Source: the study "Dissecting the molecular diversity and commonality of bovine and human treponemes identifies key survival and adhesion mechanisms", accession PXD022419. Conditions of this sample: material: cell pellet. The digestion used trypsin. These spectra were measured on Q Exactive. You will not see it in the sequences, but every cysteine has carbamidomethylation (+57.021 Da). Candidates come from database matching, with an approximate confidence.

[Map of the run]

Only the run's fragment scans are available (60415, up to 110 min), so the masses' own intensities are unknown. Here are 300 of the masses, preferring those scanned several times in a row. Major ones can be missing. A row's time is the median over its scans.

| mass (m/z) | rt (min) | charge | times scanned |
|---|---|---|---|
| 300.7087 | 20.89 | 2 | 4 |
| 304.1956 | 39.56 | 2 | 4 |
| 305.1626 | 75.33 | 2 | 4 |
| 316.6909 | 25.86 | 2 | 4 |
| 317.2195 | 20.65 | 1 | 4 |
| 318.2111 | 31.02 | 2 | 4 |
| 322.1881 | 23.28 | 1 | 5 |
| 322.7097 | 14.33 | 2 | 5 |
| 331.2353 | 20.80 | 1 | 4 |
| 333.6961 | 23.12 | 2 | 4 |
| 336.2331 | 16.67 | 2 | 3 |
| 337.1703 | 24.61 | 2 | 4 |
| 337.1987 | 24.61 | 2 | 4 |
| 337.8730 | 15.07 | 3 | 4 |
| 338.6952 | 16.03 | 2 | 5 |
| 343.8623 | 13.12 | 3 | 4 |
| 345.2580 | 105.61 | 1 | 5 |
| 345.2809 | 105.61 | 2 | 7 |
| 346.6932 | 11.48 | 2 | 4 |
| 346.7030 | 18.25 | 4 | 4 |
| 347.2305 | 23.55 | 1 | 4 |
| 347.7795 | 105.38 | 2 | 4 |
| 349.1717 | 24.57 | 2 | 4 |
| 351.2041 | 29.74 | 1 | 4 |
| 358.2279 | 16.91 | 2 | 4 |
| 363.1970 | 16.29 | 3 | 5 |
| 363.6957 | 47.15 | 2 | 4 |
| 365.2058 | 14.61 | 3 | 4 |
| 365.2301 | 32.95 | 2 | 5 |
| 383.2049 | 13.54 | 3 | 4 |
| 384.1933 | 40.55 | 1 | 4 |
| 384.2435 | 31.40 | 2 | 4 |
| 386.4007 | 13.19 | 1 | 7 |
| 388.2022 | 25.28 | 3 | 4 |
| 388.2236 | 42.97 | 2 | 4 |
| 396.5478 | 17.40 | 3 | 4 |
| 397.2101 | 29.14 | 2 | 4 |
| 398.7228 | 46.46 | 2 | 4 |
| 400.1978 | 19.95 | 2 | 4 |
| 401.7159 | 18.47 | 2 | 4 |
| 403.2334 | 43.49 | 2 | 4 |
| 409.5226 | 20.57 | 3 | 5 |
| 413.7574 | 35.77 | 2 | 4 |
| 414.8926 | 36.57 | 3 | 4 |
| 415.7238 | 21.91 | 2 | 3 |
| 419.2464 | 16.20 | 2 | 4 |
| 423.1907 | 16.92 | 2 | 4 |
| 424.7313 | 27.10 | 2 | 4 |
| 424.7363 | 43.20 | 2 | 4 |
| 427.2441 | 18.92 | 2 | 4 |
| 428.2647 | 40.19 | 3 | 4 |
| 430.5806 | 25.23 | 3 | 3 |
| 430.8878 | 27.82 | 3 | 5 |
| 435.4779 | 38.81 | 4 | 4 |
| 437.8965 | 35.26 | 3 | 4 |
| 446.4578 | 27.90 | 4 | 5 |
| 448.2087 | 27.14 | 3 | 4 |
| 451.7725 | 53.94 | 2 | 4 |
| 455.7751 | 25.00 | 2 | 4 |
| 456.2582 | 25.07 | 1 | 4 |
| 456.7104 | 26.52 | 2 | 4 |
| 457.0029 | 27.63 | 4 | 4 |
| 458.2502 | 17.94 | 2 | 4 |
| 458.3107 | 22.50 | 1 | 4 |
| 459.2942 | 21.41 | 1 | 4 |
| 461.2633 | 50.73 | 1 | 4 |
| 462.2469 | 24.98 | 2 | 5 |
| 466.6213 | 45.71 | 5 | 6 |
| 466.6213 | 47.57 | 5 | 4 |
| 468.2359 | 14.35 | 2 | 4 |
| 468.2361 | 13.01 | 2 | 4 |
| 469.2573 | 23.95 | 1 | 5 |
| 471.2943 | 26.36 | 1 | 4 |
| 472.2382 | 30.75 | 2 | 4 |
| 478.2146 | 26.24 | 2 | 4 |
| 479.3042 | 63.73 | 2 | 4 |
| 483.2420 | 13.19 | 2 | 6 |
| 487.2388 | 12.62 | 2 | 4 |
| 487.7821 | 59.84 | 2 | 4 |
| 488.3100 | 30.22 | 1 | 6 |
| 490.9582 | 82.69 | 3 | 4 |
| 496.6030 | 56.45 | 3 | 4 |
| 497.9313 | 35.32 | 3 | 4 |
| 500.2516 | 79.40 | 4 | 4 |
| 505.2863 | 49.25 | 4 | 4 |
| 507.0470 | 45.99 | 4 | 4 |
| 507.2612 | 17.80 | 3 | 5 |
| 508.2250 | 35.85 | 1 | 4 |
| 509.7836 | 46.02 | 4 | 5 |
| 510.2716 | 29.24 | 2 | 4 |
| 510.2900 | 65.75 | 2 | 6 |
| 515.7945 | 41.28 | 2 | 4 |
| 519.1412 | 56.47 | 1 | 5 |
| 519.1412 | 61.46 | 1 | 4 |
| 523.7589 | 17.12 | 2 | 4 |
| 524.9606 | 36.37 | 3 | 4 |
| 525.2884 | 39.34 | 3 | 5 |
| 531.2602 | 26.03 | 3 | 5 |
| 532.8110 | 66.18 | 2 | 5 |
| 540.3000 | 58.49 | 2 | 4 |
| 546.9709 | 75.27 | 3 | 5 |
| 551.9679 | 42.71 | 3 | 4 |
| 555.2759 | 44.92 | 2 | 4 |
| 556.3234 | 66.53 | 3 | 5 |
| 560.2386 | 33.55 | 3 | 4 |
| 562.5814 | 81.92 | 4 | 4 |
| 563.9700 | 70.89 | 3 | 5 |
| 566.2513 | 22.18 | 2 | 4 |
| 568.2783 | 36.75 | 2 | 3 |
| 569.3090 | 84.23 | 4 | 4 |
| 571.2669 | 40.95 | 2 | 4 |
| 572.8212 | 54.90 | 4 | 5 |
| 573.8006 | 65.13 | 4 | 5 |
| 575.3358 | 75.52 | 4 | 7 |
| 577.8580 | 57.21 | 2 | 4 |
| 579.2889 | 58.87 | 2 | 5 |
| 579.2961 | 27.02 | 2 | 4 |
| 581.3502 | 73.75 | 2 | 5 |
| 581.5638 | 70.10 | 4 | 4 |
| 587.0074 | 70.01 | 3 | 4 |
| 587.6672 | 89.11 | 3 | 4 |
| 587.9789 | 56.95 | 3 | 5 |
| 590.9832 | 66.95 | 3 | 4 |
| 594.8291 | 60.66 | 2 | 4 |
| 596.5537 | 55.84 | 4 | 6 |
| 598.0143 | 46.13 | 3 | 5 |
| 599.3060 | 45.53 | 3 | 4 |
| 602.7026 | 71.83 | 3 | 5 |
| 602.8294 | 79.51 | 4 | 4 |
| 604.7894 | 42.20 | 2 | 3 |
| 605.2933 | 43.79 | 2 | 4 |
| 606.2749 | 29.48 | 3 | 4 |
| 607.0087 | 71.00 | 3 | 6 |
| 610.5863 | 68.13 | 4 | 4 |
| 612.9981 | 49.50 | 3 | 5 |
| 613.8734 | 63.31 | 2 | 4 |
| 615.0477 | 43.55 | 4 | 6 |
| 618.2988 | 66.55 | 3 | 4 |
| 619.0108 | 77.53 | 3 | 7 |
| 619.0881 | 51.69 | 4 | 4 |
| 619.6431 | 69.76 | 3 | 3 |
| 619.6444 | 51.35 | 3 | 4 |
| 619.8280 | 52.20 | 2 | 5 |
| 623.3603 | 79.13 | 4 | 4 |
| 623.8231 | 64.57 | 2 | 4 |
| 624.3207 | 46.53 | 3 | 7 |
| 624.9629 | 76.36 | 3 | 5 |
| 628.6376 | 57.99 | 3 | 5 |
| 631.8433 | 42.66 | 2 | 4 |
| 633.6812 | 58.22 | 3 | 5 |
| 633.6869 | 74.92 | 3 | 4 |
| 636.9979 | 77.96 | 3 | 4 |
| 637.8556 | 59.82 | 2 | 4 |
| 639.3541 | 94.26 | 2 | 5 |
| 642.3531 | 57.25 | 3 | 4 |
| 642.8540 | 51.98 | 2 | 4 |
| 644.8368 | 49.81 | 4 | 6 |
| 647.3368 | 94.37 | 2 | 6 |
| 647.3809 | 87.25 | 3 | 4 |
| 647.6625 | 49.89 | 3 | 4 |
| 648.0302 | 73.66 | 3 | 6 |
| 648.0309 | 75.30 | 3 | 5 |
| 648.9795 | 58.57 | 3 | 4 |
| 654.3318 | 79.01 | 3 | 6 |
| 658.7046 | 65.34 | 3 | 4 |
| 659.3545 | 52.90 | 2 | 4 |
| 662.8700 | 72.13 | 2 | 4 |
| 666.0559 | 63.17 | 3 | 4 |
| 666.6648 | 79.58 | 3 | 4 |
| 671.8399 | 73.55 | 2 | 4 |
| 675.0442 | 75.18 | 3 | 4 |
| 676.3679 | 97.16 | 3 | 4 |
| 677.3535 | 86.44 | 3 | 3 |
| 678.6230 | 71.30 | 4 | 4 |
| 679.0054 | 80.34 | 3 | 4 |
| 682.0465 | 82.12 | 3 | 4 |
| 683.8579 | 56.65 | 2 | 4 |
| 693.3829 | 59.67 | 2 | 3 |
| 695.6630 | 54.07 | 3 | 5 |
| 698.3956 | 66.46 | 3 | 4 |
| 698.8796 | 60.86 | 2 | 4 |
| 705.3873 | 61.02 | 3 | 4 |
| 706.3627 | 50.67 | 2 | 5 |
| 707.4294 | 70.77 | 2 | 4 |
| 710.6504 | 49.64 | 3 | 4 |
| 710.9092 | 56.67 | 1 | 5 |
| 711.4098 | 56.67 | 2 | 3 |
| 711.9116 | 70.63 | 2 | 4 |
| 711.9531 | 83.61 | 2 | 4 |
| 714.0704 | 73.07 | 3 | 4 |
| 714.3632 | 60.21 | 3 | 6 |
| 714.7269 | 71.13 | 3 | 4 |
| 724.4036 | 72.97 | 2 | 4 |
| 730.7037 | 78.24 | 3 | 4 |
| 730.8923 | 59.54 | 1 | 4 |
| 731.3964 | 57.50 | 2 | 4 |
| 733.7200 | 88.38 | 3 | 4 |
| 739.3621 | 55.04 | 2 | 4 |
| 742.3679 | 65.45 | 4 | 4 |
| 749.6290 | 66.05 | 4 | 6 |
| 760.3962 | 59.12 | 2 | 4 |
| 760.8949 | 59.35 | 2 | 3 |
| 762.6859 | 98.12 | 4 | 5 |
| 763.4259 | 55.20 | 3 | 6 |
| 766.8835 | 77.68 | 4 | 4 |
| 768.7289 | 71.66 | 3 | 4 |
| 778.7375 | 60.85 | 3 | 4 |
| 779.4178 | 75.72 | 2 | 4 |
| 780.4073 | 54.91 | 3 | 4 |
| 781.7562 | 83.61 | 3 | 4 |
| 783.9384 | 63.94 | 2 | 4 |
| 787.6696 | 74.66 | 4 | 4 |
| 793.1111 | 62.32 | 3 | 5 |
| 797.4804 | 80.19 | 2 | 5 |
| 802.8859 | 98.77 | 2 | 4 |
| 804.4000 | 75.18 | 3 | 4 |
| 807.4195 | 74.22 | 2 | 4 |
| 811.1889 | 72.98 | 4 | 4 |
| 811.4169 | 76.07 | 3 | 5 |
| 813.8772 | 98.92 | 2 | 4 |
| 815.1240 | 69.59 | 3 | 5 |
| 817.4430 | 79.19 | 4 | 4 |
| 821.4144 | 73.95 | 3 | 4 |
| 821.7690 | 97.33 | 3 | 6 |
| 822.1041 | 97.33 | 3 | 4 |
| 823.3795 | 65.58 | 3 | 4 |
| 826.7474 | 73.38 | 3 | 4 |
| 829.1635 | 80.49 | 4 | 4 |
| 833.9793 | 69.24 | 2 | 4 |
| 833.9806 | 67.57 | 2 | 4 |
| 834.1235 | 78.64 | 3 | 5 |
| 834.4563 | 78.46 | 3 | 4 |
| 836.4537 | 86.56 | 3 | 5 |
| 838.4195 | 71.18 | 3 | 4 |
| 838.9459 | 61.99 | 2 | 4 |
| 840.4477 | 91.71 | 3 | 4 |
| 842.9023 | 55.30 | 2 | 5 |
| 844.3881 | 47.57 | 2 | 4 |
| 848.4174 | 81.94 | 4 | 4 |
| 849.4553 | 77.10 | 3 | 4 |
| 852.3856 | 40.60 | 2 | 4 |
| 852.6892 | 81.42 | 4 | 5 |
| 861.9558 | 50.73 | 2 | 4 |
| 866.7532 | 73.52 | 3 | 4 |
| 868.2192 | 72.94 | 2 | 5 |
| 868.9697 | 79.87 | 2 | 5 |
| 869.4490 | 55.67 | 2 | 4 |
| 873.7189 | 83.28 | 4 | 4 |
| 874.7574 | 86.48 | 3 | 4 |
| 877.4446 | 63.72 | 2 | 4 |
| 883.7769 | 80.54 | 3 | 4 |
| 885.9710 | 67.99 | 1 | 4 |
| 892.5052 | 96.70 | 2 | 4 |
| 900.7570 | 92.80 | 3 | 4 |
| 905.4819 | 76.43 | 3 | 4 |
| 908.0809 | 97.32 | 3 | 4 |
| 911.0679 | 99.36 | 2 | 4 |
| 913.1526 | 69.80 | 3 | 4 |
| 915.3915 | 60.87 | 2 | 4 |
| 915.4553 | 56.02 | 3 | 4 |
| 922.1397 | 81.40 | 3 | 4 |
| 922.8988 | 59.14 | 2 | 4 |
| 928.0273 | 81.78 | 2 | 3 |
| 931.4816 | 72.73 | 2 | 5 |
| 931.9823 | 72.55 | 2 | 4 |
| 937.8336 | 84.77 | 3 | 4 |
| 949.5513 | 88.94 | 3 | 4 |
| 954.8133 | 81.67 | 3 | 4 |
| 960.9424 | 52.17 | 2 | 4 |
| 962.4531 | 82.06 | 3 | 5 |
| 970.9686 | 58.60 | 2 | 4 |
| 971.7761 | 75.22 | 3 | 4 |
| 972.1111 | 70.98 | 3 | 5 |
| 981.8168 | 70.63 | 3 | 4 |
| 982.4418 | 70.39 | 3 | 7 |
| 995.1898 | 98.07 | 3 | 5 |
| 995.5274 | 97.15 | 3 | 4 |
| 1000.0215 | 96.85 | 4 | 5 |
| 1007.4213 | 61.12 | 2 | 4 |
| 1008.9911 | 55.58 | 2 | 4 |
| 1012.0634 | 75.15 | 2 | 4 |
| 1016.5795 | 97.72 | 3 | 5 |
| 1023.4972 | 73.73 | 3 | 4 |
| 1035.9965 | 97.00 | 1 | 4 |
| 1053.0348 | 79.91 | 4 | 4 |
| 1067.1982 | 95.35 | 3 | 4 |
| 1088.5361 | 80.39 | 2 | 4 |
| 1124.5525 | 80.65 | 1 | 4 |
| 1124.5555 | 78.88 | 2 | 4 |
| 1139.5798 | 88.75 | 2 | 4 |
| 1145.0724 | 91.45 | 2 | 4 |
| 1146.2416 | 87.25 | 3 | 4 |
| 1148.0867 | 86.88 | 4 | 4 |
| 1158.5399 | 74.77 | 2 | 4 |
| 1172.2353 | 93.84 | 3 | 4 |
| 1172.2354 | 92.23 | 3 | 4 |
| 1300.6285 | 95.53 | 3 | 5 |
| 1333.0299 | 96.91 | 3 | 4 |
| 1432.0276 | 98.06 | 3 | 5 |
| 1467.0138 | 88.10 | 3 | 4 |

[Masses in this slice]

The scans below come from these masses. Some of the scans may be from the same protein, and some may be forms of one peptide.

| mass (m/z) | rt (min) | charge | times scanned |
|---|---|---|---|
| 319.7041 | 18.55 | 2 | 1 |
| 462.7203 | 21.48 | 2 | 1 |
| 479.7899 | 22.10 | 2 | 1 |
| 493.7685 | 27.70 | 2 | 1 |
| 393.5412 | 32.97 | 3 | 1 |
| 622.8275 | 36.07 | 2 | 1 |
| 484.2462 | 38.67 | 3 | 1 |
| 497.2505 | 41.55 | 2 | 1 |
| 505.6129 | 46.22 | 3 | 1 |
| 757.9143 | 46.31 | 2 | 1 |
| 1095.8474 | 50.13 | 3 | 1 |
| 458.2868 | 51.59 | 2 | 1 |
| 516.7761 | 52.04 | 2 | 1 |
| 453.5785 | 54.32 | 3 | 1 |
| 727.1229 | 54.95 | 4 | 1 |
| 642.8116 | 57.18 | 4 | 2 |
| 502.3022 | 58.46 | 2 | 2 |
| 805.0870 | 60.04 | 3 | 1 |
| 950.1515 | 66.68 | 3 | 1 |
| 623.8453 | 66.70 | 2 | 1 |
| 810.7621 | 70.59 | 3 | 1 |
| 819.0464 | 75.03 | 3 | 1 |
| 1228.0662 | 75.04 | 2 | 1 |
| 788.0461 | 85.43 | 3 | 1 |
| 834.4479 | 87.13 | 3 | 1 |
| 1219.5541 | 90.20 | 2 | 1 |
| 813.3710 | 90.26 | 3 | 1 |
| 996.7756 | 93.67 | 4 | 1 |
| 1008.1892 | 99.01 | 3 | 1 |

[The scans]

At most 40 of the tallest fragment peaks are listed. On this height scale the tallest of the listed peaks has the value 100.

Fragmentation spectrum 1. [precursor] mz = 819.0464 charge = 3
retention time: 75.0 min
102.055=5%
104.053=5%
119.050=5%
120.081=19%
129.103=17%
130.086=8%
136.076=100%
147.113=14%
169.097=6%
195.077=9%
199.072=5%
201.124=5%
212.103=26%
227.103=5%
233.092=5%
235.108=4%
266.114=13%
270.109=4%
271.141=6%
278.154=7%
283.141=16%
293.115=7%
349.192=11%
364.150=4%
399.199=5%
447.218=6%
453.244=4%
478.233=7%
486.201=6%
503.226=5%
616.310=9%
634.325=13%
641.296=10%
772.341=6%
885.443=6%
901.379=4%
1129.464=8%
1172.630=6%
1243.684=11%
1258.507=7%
Peak identities:
102.055 → E immonium
104.053 → M immonium
129.103 → y1-H2O
130.086 → y1-NH3
136.076 → Y immonium
147.113 → y1
201.124 → int(SL)
235.108 → int(AY)
271.141 → b3
278.154 → y2
293.115 → int(YE)
349.192 → y3
364.150 → int(YEA)
478.233 → y4
503.226 → b5-H2O
616.310 → b6-H2O
634.325 → b6
641.296 → y5
772.341 → y6
901.379 → y7
1129.464 → y9
1258.507 → y10
Shortlist:
* QAAYSLISSYLENNEMYEAMK, 0.99
Source protein: Band 7 domain-containing protein (FUT82_07710, A0A0B7H018, Treponema phagedenis)

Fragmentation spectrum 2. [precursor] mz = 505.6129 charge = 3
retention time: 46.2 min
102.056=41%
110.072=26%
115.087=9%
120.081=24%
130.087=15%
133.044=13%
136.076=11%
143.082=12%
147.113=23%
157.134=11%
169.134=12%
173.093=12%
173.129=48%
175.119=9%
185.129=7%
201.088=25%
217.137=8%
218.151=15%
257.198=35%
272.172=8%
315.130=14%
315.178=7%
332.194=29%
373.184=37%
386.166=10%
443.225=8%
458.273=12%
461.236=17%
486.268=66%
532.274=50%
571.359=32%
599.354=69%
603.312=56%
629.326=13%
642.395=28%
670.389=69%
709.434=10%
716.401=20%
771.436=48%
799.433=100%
Peak identities:
102.056 → E immonium
115.087 → int(AA-CO)
130.087 → y1-NH3
143.082 → int(AA)
147.113 → y1
157.134 → int(LA-CO)
173.093 → int(AE-CO)
185.129 → int(LA)
201.088 → int(AE)
218.151 → y2
315.130 → int(AEN)
332.194 → y3
373.184 → b3
386.166 → int(AAEN)
443.225 → y4-H2O
458.273 → a4
461.236 → y4
486.268 → b4
532.274 → y5
571.359 → a5
599.354 → b5
603.312 → y6
642.395 → a6
670.389 → b6
716.401 → y7
771.436 → a7
799.433 → b7
Shortlist:
* RSELLAELAAENAK, 0.99
Source protein: Band 7 domain-containing protein (FUT82_07710, A0A0B7H018, Treponema phagedenis)

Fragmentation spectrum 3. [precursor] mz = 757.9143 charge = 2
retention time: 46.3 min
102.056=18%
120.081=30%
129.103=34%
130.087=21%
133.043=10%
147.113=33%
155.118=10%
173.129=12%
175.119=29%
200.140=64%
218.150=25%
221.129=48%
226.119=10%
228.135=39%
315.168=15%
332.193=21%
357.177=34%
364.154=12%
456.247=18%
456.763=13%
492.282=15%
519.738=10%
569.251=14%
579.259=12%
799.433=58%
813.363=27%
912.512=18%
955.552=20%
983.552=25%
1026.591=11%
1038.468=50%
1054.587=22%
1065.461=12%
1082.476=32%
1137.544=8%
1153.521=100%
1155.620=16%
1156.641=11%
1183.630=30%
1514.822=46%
Same neutral mass as scan 2, at another charge and at about the same time. The peaks in common include scan 2's b7, y1, y2 and y3.
Peak identities:
102.056 → E immonium
129.103 → y1-H2O
130.087 → y1-NH3
147.113 → y1
200.140 → y2-H2O
218.150 → y2
315.168 → y3-NH3
332.193 → y3
456.763 → b8++
492.282 → b9++
799.433 → b7
912.512 → b8
955.552 → a9
983.552 → b9
1026.591 → a10
1054.587 → b10
1183.630 → b11
1514.822 → parent
Shortlist:
* RSELLAELAAENAK, 0.99
Source protein: Band 7 domain-containing protein (FUT82_07710, A0A0B7H018, Treponema phagedenis)

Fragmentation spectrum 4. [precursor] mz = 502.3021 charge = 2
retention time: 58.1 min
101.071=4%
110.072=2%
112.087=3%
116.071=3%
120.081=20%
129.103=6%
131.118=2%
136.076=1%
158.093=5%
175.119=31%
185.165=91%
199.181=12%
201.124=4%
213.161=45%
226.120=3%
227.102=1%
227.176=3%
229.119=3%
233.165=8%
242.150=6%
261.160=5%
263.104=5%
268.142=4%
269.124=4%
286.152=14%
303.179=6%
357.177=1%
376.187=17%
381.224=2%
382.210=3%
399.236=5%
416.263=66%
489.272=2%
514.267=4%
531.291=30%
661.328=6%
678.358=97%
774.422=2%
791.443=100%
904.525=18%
Peak identities:
101.071 → Q immonium
112.087 → R-NH3 immonium
120.081 → F immonium
158.093 → y1-NH3
175.119 → y1
185.165 → a2
199.181 → int(LI-CO)
201.124 → int(DL-CO)
213.161 → b2
227.176 → int(LI)
229.119 → int(DL)
233.165 → int(IF-CO)
242.150 → int(LQ)
261.160 → int(IF)
263.104 → int(FD)
286.152 → y2-NH3
303.179 → y2
357.177 → int(DLQ)
376.187 → int(IFD)
399.236 → y3-NH3
416.263 → y3
489.272 → int(LIFD)
514.267 → y4-NH3
531.291 → y4
661.328 → y5-NH3
678.358 → y5
774.422 → y6-NH3
791.443 → y6
904.525 → y7
Shortlist:
* VLIFDLQR, 0.99
Source protein: Band 7 domain-containing protein (FUT82_07710, A0A0B7H018, Treponema phagedenis)

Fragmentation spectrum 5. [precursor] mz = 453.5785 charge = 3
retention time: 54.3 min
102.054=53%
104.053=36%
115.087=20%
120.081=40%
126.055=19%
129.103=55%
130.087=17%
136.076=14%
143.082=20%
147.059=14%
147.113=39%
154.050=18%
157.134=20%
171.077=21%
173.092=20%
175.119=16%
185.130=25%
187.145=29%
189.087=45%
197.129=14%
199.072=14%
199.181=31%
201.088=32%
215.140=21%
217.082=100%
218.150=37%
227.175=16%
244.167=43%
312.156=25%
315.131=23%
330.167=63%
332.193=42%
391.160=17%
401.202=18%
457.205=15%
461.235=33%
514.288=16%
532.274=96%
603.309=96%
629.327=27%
Against scan 3, this peptide measures about 156.10 Da lighter. The peaks in common include scan 3's y1, y2 and y3.
Peak identities:
102.054 → E immonium
115.087 → int(AA-CO)
129.103 → y1-H2O
130.087 → y1-NH3
143.082 → int(AA)
147.113 → y1
157.134 → int(LA-CO)
173.092 → int(AE-CO)
185.130 → int(LA)
189.087 → a2
199.072 → b2-H2O
199.181 → int(LL-CO)
201.088 → int(AE)
217.082 → b2
218.150 → y2
227.175 → int(LL)
312.156 → b3-H2O
315.131 → int(AEN)
330.167 → b3
332.193 → y3
461.235 → y4
514.288 → b5
532.274 → y5
603.309 → y6
Shortlist:
* SELLAELAAENAK, 0.99
Source protein: Band 7 domain-containing protein (FUT82_07710, A0A0B7H018, Treponema phagedenis)

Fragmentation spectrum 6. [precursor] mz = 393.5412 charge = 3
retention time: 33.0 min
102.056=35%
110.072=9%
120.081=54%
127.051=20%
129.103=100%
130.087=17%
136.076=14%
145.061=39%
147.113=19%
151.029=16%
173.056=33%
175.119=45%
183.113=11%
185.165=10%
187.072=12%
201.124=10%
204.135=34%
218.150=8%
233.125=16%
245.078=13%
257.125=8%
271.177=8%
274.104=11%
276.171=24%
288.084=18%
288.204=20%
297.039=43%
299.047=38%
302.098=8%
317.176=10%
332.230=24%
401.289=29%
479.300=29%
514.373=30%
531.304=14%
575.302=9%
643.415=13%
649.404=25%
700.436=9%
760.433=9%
Peak identities:
102.056 → E immonium
120.081 → F immonium
129.103 → y1-H2O
130.087 → y1-NH3
147.113 → y1
201.124 → a2
204.135 → y2
288.084 → int(DGD)
302.098 → int(GDE)
332.230 → y3
479.300 → y4
649.404 → y6
760.433 → y7-H2O
Shortlist:
* IDGDEGIFKGK, 0.99
Source protein: Acetamidase/Formamidase family protein (TPHV1_70023, A0A0B7H1Q4, Treponema phagedenis)
Probably co-isolated: SGEIILR (2+, m/z 394.24): b2 145.061, y1 175.119, b3 274.104, y2 288.204, y3 401.289, y4 514.373, y5 643.415, y6 700.436

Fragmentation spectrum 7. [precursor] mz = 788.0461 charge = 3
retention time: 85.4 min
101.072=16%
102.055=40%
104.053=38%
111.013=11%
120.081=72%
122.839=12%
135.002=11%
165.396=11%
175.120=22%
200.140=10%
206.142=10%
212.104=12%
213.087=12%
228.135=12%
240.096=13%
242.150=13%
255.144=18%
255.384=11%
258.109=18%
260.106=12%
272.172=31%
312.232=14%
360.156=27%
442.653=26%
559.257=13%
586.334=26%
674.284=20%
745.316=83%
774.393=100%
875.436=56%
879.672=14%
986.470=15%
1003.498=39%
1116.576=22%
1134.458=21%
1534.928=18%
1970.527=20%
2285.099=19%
Peak identities:
101.072 → Q immonium
102.055 → E immonium
104.053 → M immonium
120.081 → F immonium
175.120 → y1
200.140 → int(NL-CO)
213.087 → b2
228.135 → int(NL)
240.096 → int(QE-H2O)
242.150 → int(IQ)
255.144 → y2-NH3
258.109 → int(QE)
260.106 → int(MQ)
272.172 → y2
360.156 → b3
586.334 → y5
674.284 → b6
745.316 → b7
774.393 → y7
875.436 → y8
986.470 → y9-NH3
1003.498 → y9
1116.576 → y10
Shortlist:
* DPFDQAAMQEIIQTGMSNLPR, 0.99
Source protein: ABC transporter permease (FUT82_09550, A0A0B7GY95, Treponema phagedenis)

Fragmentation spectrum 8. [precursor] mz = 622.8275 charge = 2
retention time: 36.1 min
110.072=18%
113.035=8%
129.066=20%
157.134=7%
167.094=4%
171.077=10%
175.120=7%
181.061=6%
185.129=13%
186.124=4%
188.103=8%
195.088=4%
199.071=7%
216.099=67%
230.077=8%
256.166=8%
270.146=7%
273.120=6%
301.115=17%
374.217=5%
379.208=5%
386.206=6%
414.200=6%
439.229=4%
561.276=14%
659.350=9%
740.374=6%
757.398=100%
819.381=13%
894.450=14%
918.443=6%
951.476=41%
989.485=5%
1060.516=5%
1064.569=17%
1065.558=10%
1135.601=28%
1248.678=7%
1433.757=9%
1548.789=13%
Peak identities:
157.134 → a2
175.120 → y1
185.129 → b2
256.166 → b3
374.217 → y3
659.350 → y6
819.381 → y7
918.443 → y8
989.485 → y9
1060.516 → y10
Shortlist:
* LAAAVCGIDAQR, 0.90
Source protein: PQQ-binding-like beta-propeller repeat protein (FUT82_05460, A0A0B7GUK1, Treponema phagedenis)

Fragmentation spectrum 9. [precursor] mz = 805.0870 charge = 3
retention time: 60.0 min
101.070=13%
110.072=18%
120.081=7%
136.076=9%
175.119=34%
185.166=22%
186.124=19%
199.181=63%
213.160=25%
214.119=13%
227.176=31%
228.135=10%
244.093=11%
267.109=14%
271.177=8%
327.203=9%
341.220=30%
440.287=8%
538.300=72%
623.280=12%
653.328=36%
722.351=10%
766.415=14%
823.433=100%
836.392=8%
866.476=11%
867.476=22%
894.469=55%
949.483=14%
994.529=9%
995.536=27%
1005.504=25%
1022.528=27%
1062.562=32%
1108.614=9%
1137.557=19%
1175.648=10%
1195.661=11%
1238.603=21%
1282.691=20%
Peak identities:
101.070 → Q immonium
110.072 → H immonium
136.076 → Y immonium
175.119 → y1
185.166 → int(VI-CO)
186.124 → int(NV-CO)
199.181 → a2
213.160 → int(VI)
214.119 → int(NV)
227.176 → b2
228.135 → int(LN)
244.093 → int(EN)
267.109 → int(EH)
271.177 → y2-NH3
327.203 → int(LNV)
341.220 → b3
440.287 → b4
538.300 → y4
653.328 → y5
766.415 → y6
823.433 → y7
894.469 → y8
1005.504 → y9-NH3
1022.528 → y9
1062.562 → b9
1137.557 → y10
1175.648 → b10
1238.603 → y11
Shortlist:
* LLNVIEHENITDQAGLDSYIR, 0.99
Source protein: Band 7 domain-containing protein (FUT82_07710, A0A0B7H018, Treponema phagedenis)

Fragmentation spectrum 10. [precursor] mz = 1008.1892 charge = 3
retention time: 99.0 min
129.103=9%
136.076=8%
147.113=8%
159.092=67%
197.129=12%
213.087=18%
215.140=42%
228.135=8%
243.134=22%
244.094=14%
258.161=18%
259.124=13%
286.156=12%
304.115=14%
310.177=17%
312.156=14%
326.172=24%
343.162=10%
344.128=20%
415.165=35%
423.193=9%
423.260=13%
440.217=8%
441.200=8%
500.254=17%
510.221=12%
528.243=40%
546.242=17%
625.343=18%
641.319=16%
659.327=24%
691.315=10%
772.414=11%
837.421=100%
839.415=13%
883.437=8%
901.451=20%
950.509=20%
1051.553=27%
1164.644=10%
Peak identities:
129.103 → y1-H2O
136.076 → Y immonium
147.113 → y1
159.092 → W immonium
213.087 → int(PD)
215.140 → a2
228.135 → int(VQ)
243.134 → b2
244.094 → int(QD)
258.161 → int(VW-CO)
286.156 → int(VW)
304.115 → int(TSD)
310.177 → y2
326.172 → b3-H2O
343.162 → int(VQD)
344.128 → int(PDM)
415.165 → int(PDMA)
423.260 → y3
546.242 → b5
625.343 → y5
641.319 → b6-H2O
659.327 → b6
691.315 → int(PDMALY)
772.414 → b7
837.421 → y7
883.437 → b8-H2O
901.451 → b8
950.509 → y8
1051.553 → y9
1164.644 → y10
Shortlist:
* EITSDILEIESVWVQDITIPDMALYK as its M+1 isotope, 0.98
Source protein: Band 7 domain-containing protein (FUT82_07710, A0A0B7H018, Treponema phagedenis)

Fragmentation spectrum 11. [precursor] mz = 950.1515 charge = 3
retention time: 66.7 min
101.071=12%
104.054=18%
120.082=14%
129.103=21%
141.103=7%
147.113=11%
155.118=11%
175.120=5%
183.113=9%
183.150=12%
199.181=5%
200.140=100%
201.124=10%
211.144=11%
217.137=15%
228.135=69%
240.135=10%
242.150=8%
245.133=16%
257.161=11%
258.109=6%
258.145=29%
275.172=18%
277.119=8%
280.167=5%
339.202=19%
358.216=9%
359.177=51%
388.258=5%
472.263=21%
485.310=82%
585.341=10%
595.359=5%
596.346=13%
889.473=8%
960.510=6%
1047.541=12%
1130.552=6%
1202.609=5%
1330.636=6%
Peak identities:
101.071 → Q immonium
104.054 → M immonium
120.082 → F immonium
129.103 → y1-H2O
147.113 → y1
183.113 → int(SL-H2O)
183.150 → int(PI-CO)
200.140 → a2
201.124 → int(SL)
211.144 → int(PI)
217.137 → int(IM-CO)
228.135 → b2
242.150 → int(IQ)
245.133 → int(IM)
257.161 → y2-H2O
258.109 → int(QE)
258.145 → y2-NH3
275.172 → y2
277.119 → int(FE)
339.202 → int(QPI)
358.216 → int(IML)
359.177 → b3
388.258 → y3
472.263 → b4
485.310 → y4
585.341 → b5
596.346 → y5-NH3
889.473 → y7
960.510 → y8
1047.541 → y9
Shortlist:
* NIMLLLNQEEKDCSLSAFEQPIQK, 0.90
Source protein: PQQ-binding-like beta-propeller repeat protein (FUT82_05460, A0A0B7GUK1, Treponema phagedenis)

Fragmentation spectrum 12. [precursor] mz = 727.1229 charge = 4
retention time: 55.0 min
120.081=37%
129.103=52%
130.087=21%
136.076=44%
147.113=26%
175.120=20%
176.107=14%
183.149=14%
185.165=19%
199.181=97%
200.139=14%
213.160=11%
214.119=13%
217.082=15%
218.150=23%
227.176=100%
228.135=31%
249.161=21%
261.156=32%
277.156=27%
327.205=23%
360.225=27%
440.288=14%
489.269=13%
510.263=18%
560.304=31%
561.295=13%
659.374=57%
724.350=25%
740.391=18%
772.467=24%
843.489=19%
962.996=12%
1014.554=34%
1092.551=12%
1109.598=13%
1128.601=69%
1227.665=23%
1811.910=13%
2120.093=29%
Peak identities:
120.081 → F immonium
129.103 → y1-H2O
130.087 → y1-NH3
136.076 → Y immonium
147.113 → y1
200.139 → y2-H2O
217.082 → b2
218.150 → y2
561.295 → y5
724.350 → y6
740.391 → y21+++
1092.551 → y10
Shortlist:
* SENDKLAGINFDKVNPATGPLYVEDAK, 0.90
Source protein: Acetamidase/Formamidase family protein (TPHV1_70023, A0A0B7H1Q4, Treponema phagedenis)
Probably co-isolated: LLVNGNAIVAEVGGK (2+, m/z 727.43): b2 227.176, y3 261.156, y4 360.225, b4 440.288, y5 489.269, y6 560.304, y7 659.374, y11 1014.554, y12 1128.601, y13 1227.665

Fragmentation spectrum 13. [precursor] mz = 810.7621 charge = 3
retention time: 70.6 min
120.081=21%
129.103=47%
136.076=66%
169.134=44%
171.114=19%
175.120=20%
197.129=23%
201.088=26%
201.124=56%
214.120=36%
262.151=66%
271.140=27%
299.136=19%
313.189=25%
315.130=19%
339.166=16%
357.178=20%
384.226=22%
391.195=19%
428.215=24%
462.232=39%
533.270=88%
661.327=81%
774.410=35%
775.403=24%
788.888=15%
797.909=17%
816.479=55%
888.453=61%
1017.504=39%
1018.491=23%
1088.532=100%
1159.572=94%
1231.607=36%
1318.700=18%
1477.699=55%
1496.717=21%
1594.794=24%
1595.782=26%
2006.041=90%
Peak identities:
120.081 → F immonium
175.120 → y1
201.124 → a2
797.909 → y14++
816.479 → y7
1318.700 → y12
1594.794 → y14
2006.041 → y18
Shortlist:
* DIPVPSNLFESTDAKPFILGNR, 0.60
* none of these, 0.40
Source protein: PQQ-binding-like beta-propeller repeat protein (FUT82_05460, A0A0B7GUK1, Treponema phagedenis), if the peptide is right
Probably co-isolated: ADLGAYQNRLEYTVIGVNVAAENLQAAESR (4+, m/z 809.67): y2 262.151, b4 357.178, y3 391.195, b5 428.215, y4 462.232, y5 533.270, y6 661.327, y7 774.410, y8 888.453, y10 1088.532, y11 1159.572, b11 1231.607

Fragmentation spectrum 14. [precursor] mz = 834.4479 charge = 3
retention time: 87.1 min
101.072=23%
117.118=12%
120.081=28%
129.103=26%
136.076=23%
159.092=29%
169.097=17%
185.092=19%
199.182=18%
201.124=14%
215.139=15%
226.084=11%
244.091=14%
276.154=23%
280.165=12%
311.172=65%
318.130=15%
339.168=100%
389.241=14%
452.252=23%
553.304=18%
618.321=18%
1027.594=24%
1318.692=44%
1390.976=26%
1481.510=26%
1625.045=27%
Peak identities:
101.072 → Q immonium
129.103 → y1-H2O
136.076 → Y immonium
185.092 → int(PS)
201.124 → int(TV)
215.139 → int(LT)
226.084 → b2
276.154 → y2
311.172 → a3
318.130 → int(TDT)
339.168 → b3
389.241 → y3
452.252 → b4
553.304 → b5
1318.692 → y12
Shortlist:
* [-17.0265]-QNILTTVTDTLPSAAQYQAILEK, 0.90
Source protein: Band 7 domain-containing protein (FUT82_07710, A0A0B7H018, Treponema phagedenis)

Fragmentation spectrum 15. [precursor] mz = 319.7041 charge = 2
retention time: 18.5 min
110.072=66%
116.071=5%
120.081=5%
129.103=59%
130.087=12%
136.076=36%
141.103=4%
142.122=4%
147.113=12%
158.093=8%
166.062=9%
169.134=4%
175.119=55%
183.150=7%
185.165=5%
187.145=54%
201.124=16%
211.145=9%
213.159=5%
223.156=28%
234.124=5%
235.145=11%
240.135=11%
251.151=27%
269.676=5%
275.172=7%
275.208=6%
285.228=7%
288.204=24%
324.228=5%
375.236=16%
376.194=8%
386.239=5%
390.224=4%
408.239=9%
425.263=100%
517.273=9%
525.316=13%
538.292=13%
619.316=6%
Peak identities: no assignments
Shortlist: no confident match

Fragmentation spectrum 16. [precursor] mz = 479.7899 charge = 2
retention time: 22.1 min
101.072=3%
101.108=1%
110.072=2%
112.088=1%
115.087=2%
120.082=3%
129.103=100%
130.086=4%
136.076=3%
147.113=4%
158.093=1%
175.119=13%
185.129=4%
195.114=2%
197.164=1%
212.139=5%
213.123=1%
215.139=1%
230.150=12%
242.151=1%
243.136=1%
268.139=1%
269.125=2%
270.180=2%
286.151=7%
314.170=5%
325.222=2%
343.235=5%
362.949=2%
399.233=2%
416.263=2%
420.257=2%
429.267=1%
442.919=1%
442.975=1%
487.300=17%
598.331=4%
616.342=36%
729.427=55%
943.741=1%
Peak identities:
101.072 → Q immonium
101.108 → K immonium
112.088 → R-NH3 immonium
158.093 → y1-NH3
175.119 → y1
185.129 → int(AL)
212.139 → b2-H2O
213.123 → b2-NH3
215.139 → int(IE-CO)
230.150 → b2
242.151 → int(LQ)
243.136 → int(IE)
286.151 → y2-NH3
314.170 → int(IEA)
325.222 → b3-H2O
343.235 → b3
399.233 → y3-NH3
416.263 → y3
420.257 → y7-H2O++
429.267 → y7++
487.300 → y4
598.331 → y5-H2O
616.342 → y5
729.427 → y6
Shortlist:
* TKIEALQR, 0.99
Source protein: Band 7 domain-containing protein (FUT82_07710, A0A0B7H018, Treponema phagedenis)

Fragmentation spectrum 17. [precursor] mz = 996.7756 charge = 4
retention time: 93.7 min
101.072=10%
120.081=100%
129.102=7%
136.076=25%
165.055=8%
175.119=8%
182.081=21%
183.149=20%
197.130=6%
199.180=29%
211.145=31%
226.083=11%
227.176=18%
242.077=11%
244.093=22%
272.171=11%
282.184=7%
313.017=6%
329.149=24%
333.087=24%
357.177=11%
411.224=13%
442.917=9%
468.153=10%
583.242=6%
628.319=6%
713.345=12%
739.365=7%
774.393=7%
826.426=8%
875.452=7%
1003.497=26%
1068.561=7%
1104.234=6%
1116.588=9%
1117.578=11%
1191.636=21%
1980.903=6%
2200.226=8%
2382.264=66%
Peak identities:
101.072 → Q immonium
120.081 → F immonium
175.119 → y1
199.180 → a2
227.176 → b2
272.171 → y2
774.393 → y7
875.452 → y8
1003.497 → y9
1116.588 → y10
Shortlist:
* ILSPDAALASILVQTKDPFDQAAMQEIIQTGMSNLPR as its M+1 isotope, 0.60
* none of these, 0.40
Source protein: ABC transporter permease (FUT82_09550, A0A0B7GY95, Treponema phagedenis), if the peptide is right

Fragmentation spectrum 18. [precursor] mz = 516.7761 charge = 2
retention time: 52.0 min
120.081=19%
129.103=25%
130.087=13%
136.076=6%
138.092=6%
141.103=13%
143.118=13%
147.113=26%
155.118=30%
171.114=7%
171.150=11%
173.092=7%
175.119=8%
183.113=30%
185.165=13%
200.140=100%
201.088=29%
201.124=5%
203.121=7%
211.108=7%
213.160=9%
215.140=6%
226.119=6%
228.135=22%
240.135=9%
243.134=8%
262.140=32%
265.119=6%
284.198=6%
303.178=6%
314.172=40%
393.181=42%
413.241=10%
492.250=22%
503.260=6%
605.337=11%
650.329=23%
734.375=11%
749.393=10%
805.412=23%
Peak identities:
129.103 → y1-H2O
130.087 → y1-NH3
147.113 → y1
173.092 → int(AE-CO)
185.165 → int(LV-CO)
200.140 → a2
201.088 → int(AE)
211.108 → b2-NH3
213.160 → int(LV)
215.140 → int(EL-CO)
228.135 → b2
243.134 → int(EL)
262.140 → y2
314.172 → int(LAE)
393.181 → y3
413.241 → int(AELV)
492.250 → y4
605.337 → y5
734.375 → y6
805.412 → y7
Shortlist:
* NLAELVMDK, 0.99
Source protein: Acetamidase/Formamidase family protein (TPHV1_70023, A0A0B7H1Q4, Treponema phagedenis)
Probably co-isolated: GILVFAEQR (2+, m/z 516.80): b2 171.114, y1 175.119, b3 284.198, y2 303.178, y4 503.260, y5 650.329, y6 749.393

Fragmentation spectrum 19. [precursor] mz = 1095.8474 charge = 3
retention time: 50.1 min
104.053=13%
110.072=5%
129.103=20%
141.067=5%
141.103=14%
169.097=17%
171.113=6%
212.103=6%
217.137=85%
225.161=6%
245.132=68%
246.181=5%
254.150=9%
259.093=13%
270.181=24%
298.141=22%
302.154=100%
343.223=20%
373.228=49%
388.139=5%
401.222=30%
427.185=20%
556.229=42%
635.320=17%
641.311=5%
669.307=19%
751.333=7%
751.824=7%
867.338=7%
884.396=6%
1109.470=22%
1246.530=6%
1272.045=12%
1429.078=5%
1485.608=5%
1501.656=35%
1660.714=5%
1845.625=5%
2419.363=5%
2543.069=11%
Peak identities:
104.053 → M immonium
110.072 → H immonium
129.103 → y1-H2O
141.103 → int(AP-CO)
169.097 → int(AP)
171.113 → int(IG)
217.137 → a2
245.132 → b2
246.181 → y2
259.093 → int(EE)
270.181 → int(IGV)
298.141 → int(PAE)
302.154 → b3
373.228 → a4
388.139 → int(EEE)
401.222 → b4
427.185 → int(PAEE)
556.229 → int(PAEEE)
635.320 → y5
669.307 → int(PAEEEI)
751.333 → y14++
1109.470 → y10
1246.530 → y11
1501.656 → y14
Shortlist:
* MIGVIGTAPAEEEINTGTPGTHGGNMDCTQVK, 0.90
Source protein: Acetamidase/Formamidase family protein (TPHV1_70023, A0A0B7H1Q4, Treponema phagedenis)

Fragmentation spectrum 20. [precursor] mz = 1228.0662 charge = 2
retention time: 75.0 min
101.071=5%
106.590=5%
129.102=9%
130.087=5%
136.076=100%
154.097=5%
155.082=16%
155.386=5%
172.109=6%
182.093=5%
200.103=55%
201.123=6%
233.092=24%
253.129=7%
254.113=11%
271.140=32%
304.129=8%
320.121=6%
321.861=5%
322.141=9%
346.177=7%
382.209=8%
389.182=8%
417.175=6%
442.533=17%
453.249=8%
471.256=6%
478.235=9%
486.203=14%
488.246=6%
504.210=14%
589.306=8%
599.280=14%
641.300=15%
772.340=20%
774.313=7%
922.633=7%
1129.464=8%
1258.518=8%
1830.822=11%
Same neutral mass as scan 1, at another charge and at about the same time. The peaks in common include that scan's b3, y4, y5, y6, y9 and y10.
Peak identities:
101.071 → a1
129.102 → y1-H2O
130.087 → y1-NH3
136.076 → Y immonium
172.109 → a2
182.093 → b2-H2O
200.103 → b2
201.123 → int(SL)
253.129 → b3-H2O
254.113 → b3-NH3
271.140 → b3
304.129 → int(AYS-H2O)
322.141 → int(AYS)
417.175 → b4-NH3
478.235 → y4
504.210 → b5-NH3
641.300 → y5
772.340 → y6
1129.464 → y9
1258.518 → y10
Shortlist:
* QAAYSLISSYLENNEMYEAMK, 0.90
Source protein: Band 7 domain-containing protein (FUT82_07710, A0A0B7H018, Treponema phagedenis)

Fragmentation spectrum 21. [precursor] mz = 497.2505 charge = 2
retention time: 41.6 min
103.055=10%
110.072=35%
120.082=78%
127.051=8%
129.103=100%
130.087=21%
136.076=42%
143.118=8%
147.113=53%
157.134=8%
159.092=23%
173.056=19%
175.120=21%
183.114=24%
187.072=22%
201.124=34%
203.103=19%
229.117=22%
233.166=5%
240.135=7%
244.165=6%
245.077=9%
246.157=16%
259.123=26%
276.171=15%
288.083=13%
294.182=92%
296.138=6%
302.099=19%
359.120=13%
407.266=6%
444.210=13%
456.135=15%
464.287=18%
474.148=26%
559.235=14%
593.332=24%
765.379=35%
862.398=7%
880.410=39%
Relative to scan 6, the neutral mass is about 185.12 Da lighter. Recurring here: that scan's y1. Shifted by that mass: that scan's y4 to 294.182 (y2 here), y6 to 464.287 (y4 here).
Peak identities:
120.082 → F immonium
129.103 → y1-H2O
130.087 → y1-NH3
147.113 → y1
173.056 → int(DG)
187.072 → int(EG)
201.124 → a2
229.117 → b2
245.077 → int(DE)
276.171 → y2-H2O
288.083 → int(DGD)
294.182 → y2
302.099 → int(GDE)
359.120 → int(GDEG)
407.266 → y3
464.287 → y4
593.332 → y5
765.379 → y7
862.398 → y8-H2O
880.410 → y8
Shortlist:
* IDGDEGIFK, 0.99
Source protein: Acetamidase/Formamidase family protein (TPHV1_70023, A0A0B7H1Q4, Treponema phagedenis)

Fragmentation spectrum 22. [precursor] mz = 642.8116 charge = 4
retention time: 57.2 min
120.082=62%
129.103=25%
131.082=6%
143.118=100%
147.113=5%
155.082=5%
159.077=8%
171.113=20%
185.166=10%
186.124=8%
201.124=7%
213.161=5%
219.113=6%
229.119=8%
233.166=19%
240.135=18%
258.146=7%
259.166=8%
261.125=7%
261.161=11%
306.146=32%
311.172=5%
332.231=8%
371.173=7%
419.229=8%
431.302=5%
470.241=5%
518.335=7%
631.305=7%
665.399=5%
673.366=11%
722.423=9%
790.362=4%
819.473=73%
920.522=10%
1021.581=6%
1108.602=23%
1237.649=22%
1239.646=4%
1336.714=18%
Peak identities: no assignments
Shortlist: none found
Some peaks fit a peptide that may have been co-isolated: GISAFIVESTTPGFSVGKK (3+, m/z 642.35): y1 147.113, b2 171.113, b3 258.146, y3 332.231, y6 665.399, y7 722.423, y8 819.473, y9 920.522, y11 1108.602, y12 1237.649, y13 1336.714

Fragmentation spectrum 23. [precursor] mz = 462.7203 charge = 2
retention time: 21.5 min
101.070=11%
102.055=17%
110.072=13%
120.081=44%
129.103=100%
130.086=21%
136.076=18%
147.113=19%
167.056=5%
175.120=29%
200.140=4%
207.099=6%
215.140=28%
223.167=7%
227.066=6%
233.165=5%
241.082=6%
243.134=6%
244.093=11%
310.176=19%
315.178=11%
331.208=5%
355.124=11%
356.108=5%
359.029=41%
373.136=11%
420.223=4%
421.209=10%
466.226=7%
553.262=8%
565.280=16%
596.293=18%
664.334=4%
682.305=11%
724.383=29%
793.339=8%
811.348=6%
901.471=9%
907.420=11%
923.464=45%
Peak identities:
101.070 → Q immonium
102.055 → E immonium
129.103 → y1-H2O
130.086 → y1-NH3
136.076 → Y immonium
147.113 → y1
215.140 → a2
243.134 → b2
310.176 → y2
355.124 → int(EDQ-H2O)
373.136 → int(EDQ)
420.223 → y3-H2O
421.209 → y3-NH3
553.262 → y4
682.305 → y5
793.339 → y6-H2O
811.348 → y6
Shortlist:
* LEEDQYK, 0.99
Source protein: PQQ-binding-like beta-propeller repeat protein (FUT82_05460, A0A0B7GUK1, Treponema phagedenis)

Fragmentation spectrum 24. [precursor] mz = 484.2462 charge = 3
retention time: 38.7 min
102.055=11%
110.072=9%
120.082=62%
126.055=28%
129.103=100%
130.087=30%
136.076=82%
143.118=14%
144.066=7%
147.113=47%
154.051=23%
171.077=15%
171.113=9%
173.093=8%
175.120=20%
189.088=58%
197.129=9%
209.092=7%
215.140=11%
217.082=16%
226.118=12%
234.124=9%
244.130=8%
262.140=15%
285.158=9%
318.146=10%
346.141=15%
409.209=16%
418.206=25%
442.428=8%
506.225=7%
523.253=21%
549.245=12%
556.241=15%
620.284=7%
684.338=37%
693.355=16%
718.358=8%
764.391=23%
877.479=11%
Peak identities:
102.055 → E immonium
120.082 → F immonium
129.103 → y1-H2O
130.087 → y1-NH3
143.118 → int(GI-CO)
147.113 → y1
171.113 → int(GI)
189.088 → a2
217.082 → b2
244.130 → y2-H2O
262.140 → y2
285.158 → int(GIN)
409.209 → y3
506.225 → y4-NH3
523.253 → y4
556.241 → b5-H2O
693.355 → y6
764.391 → y7
877.479 → y8
Shortlist:
* SENDKLAGINFDK, 0.99
Source protein: Acetamidase/Formamidase family protein (TPHV1_70023, A0A0B7H1Q4, Treponema phagedenis)

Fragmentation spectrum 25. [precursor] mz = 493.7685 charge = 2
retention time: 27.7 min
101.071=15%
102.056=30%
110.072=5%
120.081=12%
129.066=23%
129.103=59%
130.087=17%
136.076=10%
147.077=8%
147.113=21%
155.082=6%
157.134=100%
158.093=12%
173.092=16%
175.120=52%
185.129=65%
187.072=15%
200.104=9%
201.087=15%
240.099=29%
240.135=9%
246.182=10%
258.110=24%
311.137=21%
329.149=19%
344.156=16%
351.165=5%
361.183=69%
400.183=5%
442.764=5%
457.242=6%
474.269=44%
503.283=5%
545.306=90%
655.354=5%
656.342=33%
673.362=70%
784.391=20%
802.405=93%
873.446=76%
Peak identities:
101.071 → Q immonium
102.056 → E immonium
157.134 → a2
158.093 → y1-NH3
173.092 → int(AE-CO)
175.120 → y1
185.129 → b2
187.072 → int(GE)
200.104 → int(QA)
201.087 → int(AE)
240.099 → int(EQ-H2O)
258.110 → int(EQ)
311.137 → int(AEQ-H2O)
329.149 → int(AEQ)
344.156 → y3-NH3
361.183 → y3
400.183 → int(AEQA)
457.242 → y4-NH3
474.269 → y4
545.306 → y5
655.354 → y6-H2O
656.342 → y6-NH3
673.362 → y6
784.391 → y7-H2O
802.405 → y7
873.446 → y8
Shortlist:
* LAEQALGER, 0.99
Source protein: Penicillin-binding protein 2 (mrdA, A0A0B7GRU3, Treponema phagedenis)

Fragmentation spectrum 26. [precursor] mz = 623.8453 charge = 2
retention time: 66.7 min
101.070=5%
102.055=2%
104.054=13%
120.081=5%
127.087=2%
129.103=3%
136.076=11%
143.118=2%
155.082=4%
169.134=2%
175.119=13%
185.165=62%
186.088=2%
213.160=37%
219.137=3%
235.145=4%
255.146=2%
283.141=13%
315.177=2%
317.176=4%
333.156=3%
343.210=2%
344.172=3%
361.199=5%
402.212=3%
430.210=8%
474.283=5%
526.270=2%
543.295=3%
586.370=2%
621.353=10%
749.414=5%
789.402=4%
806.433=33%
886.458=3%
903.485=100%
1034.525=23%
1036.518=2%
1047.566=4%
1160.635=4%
Peak identities:
101.070 → Q immonium
104.054 → M immonium
120.081 → F immonium
127.087 → int(PG-CO)
155.082 → int(PG)
175.119 → y1
185.165 → a2
186.088 → int(GQ)
213.160 → b2
283.141 → int(PGQ)
333.156 → int(GQF)
344.172 → y2-NH3
361.199 → y2
430.210 → int(PGQF)
474.283 → y3
543.295 → int(PGQFL)
621.353 → y4
749.414 → y5
789.402 → y6-NH3
806.433 → y6
886.458 → y7-NH3
903.485 → y7
1034.525 → y8
Shortlist:
* VIMPGQFLWR, 0.99
Source protein: Band 7 domain-containing protein (FUT82_07710, A0A0B7H018, Treponema phagedenis)

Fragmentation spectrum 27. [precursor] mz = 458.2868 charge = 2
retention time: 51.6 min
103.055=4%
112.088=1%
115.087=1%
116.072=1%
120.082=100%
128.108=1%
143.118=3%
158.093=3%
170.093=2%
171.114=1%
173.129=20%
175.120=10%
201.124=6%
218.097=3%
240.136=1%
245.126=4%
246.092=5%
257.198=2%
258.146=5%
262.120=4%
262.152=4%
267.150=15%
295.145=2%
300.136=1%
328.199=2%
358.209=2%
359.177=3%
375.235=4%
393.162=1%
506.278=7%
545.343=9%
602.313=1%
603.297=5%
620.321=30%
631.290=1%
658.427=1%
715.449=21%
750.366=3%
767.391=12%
Peak identities:
112.088 → R-NH3 immonium
158.093 → y1-NH3
173.129 → a2
175.120 → y1
201.124 → b2
240.136 → b3-H2O
258.146 → b3
328.199 → y3-NH3
545.343 → y5
658.427 → y6
715.449 → y7
Shortlist:
* SLGISLGIR, 0.99
Source protein: Penicillin-binding protein 2 (mrdA, A0A0B7GRU3, Treponema phagedenis)
Probably co-isolated: FFNMLSR (2+, m/z 457.73): y2 262.152, b2 295.145, y3 375.235, y4 506.278, y5 620.321, y6 767.391

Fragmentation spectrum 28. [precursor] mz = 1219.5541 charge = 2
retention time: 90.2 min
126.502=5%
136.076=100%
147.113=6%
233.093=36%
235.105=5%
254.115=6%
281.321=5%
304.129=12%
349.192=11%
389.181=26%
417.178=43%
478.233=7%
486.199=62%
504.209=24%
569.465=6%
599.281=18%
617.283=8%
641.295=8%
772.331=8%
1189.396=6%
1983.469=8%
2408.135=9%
Relative to scan 1, this peptide measures about 17.02 Da lighter. The peaks in common include that scan's y1, y3, y4, y5 and y6. Moved by the same mass: scan 1's b3 to 254.115.
Peak identities:
136.076 → Y immonium
147.113 → y1
254.115 → b3
349.192 → y3
389.181 → a4
417.178 → b4
478.233 → y4
486.199 → b5-H2O
504.209 → b5
599.281 → b6-H2O
617.283 → b6
641.295 → y5
772.331 → y6
Shortlist:
* [-17.0265]-QAAYSLISSYLENNEMYEAMK, 0.90
Source protein: Band 7 domain-containing protein (FUT82_07710, A0A0B7H018, Treponema phagedenis)

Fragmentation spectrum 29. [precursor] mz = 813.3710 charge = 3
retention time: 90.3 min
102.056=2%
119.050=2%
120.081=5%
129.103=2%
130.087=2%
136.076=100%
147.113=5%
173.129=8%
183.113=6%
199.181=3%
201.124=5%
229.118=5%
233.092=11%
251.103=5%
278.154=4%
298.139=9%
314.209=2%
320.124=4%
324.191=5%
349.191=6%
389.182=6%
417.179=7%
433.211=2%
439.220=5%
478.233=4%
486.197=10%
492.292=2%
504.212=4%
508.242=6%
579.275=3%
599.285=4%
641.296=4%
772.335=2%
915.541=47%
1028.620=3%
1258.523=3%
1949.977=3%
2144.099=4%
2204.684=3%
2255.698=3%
Same neutral mass as scan 28, in a different charge state and at about the same time. Recurring here: that scan's b4, b5, y1, y3, y4, y5 and y6.
Peak identities:
102.056 → E immonium
129.103 → y1-H2O
130.087 → y1-NH3
136.076 → Y immonium
147.113 → y1
173.129 → int(SL-CO)
183.113 → int(SL-H2O)
201.124 → int(SL)
233.092 → int(YS-H2O)
251.103 → int(YS)
278.154 → y2
314.209 → int(SLI)
349.191 → y3
389.182 → a4
417.179 → b4
478.233 → y4
486.197 → b5-H2O
504.212 → b5
599.285 → b6-H2O
641.296 → y5
772.335 → y6
1258.523 → y10
Shortlist:
* [-17.0265]-QAAYSLISSYLENNEMYEAMK, 0.90
Source protein: Band 7 domain-containing protein (FUT82_07710, A0A0B7H018, Treponema phagedenis)

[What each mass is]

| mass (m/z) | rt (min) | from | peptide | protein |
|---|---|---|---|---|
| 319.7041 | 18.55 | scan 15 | unknown | - |
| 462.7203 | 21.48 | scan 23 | LEEDQYK | PQQ-binding-like beta-propeller repeat protein (A0A0B7GUK1) |
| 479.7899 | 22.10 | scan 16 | TKIEALQR | Band 7 domain-containing protein (A0A0B7H018) |
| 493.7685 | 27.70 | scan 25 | LAEQALGER | mrdA |
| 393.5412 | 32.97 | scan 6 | IDGDEGIFKGK | Acetamidase/Formamidase family protein (A0A0B7H1Q4) |
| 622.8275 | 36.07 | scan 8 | LAAAVCGIDAQR | PQQ-binding-like beta-propeller repeat protein (A0A0B7GUK1) |
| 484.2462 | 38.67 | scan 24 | SENDKLAGINFDK | Acetamidase/Formamidase family protein (A0A0B7H1Q4) |
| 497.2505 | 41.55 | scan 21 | IDGDEGIFK | Acetamidase/Formamidase family protein (A0A0B7H1Q4) |
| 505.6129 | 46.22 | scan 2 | RSELLAELAAENAK | Band 7 domain-containing protein (A0A0B7H018) |
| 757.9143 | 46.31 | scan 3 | RSELLAELAAENAK | Band 7 domain-containing protein (A0A0B7H018) |
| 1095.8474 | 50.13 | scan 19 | MIGVIGTAPAEEEINTGTPGTHGGNMDCTQVK | Acetamidase/Formamidase family protein (A0A0B7H1Q4) |
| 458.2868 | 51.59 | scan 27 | SLGISLGIR | mrdA |
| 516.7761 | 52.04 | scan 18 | NLAELVMDK | Acetamidase/Formamidase family protein (A0A0B7H1Q4) |
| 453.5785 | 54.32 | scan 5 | SELLAELAAENAK | Band 7 domain-containing protein (A0A0B7H018) |
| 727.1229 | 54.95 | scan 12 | SENDKLAGINFDKVNPATGPLYVEDAK | Acetamidase/Formamidase family protein (A0A0B7H1Q4) |
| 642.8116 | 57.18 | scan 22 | unknown | - |
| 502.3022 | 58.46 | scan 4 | VLIFDLQR | Band 7 domain-containing protein (A0A0B7H018) |
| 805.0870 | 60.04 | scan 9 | LLNVIEHENITDQAGLDSYIR | Band 7 domain-containing protein (A0A0B7H018) |
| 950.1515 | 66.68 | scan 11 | NIMLLLNQEEKDCSLSAFEQPIQK | PQQ-binding-like beta-propeller repeat protein (A0A0B7GUK1) |
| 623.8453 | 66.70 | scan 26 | VIMPGQFLWR | Band 7 domain-containing protein (A0A0B7H018) |
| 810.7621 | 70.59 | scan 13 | DIPVPSNLFESTDAKPFILGNR (uncertain) | PQQ-binding-like beta-propeller repeat protein (A0A0B7GUK1), if the peptide is right |
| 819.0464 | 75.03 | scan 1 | QAAYSLISSYLENNEMYEAMK | Band 7 domain-containing protein (A0A0B7H018) |
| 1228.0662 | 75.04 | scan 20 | QAAYSLISSYLENNEMYEAMK | Band 7 domain-containing protein (A0A0B7H018) |
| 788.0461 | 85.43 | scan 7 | DPFDQAAMQEIIQTGMSNLPR | ABC transporter permease (A0A0B7GY95) |
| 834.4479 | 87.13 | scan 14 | [-17.0265]-QNILTTVTDTLPSAAQYQAILEK | Band 7 domain-containing protein (A0A0B7H018) |
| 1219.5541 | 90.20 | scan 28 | [-17.0265]-QAAYSLISSYLENNEMYEAMK | Band 7 domain-containing protein (A0A0B7H018) |
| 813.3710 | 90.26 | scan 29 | [-17.0265]-QAAYSLISSYLENNEMYEAMK | Band 7 domain-containing protein (A0A0B7H018) |
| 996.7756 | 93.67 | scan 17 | ILSPDAALASILVQTKDPFDQAAMQEIIQTGMSNLPR as its M+1 isotope (uncertain) | ABC transporter permease (A0A0B7GY95), if the peptide is right |
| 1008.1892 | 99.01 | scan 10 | EITSDILEIESVWVQDITIPDMALYK as its M+1 isotope | Band 7 domain-containing protein (A0A0B7H018) |

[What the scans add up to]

- Scans 1, 2, 3, 4, 5, 9, 10, 14, 16, 20, 26, 28 and 29: 9 peptides of Band 7 domain-containing protein (FUT82_07710, A0A0B7H018, Treponema phagedenis). These scans cover residues 50-59, 70-100, 121-170, 183-208 and 221-234 of its 295 residues.
- Scans 6, 12, 18, 19, 21 and 24: 6 peptides of Acetamidase/Formamidase family protein (TPHV1_70023, A0A0B7H1Q4, Treponema phagedenis). These scans cover residues 42-68, 111-121, 128-159 and 242-250 of its 290 residues.
- Scans 8, 11 and 23: 3 peptides of PQQ-binding-like beta-propeller repeat protein (FUT82_05460, A0A0B7GUK1, Treponema phagedenis). These scans cover residues 232-243, 249-255 and 318-341 of its 378 residues. Scan 13 may belong here too.
- Scans 25 and 27: 2 peptides of Penicillin-binding protein 2 (mrdA, A0A0B7GRU3, Treponema phagedenis). These scans cover residues 255-263 and 610-618 of its 624 residues.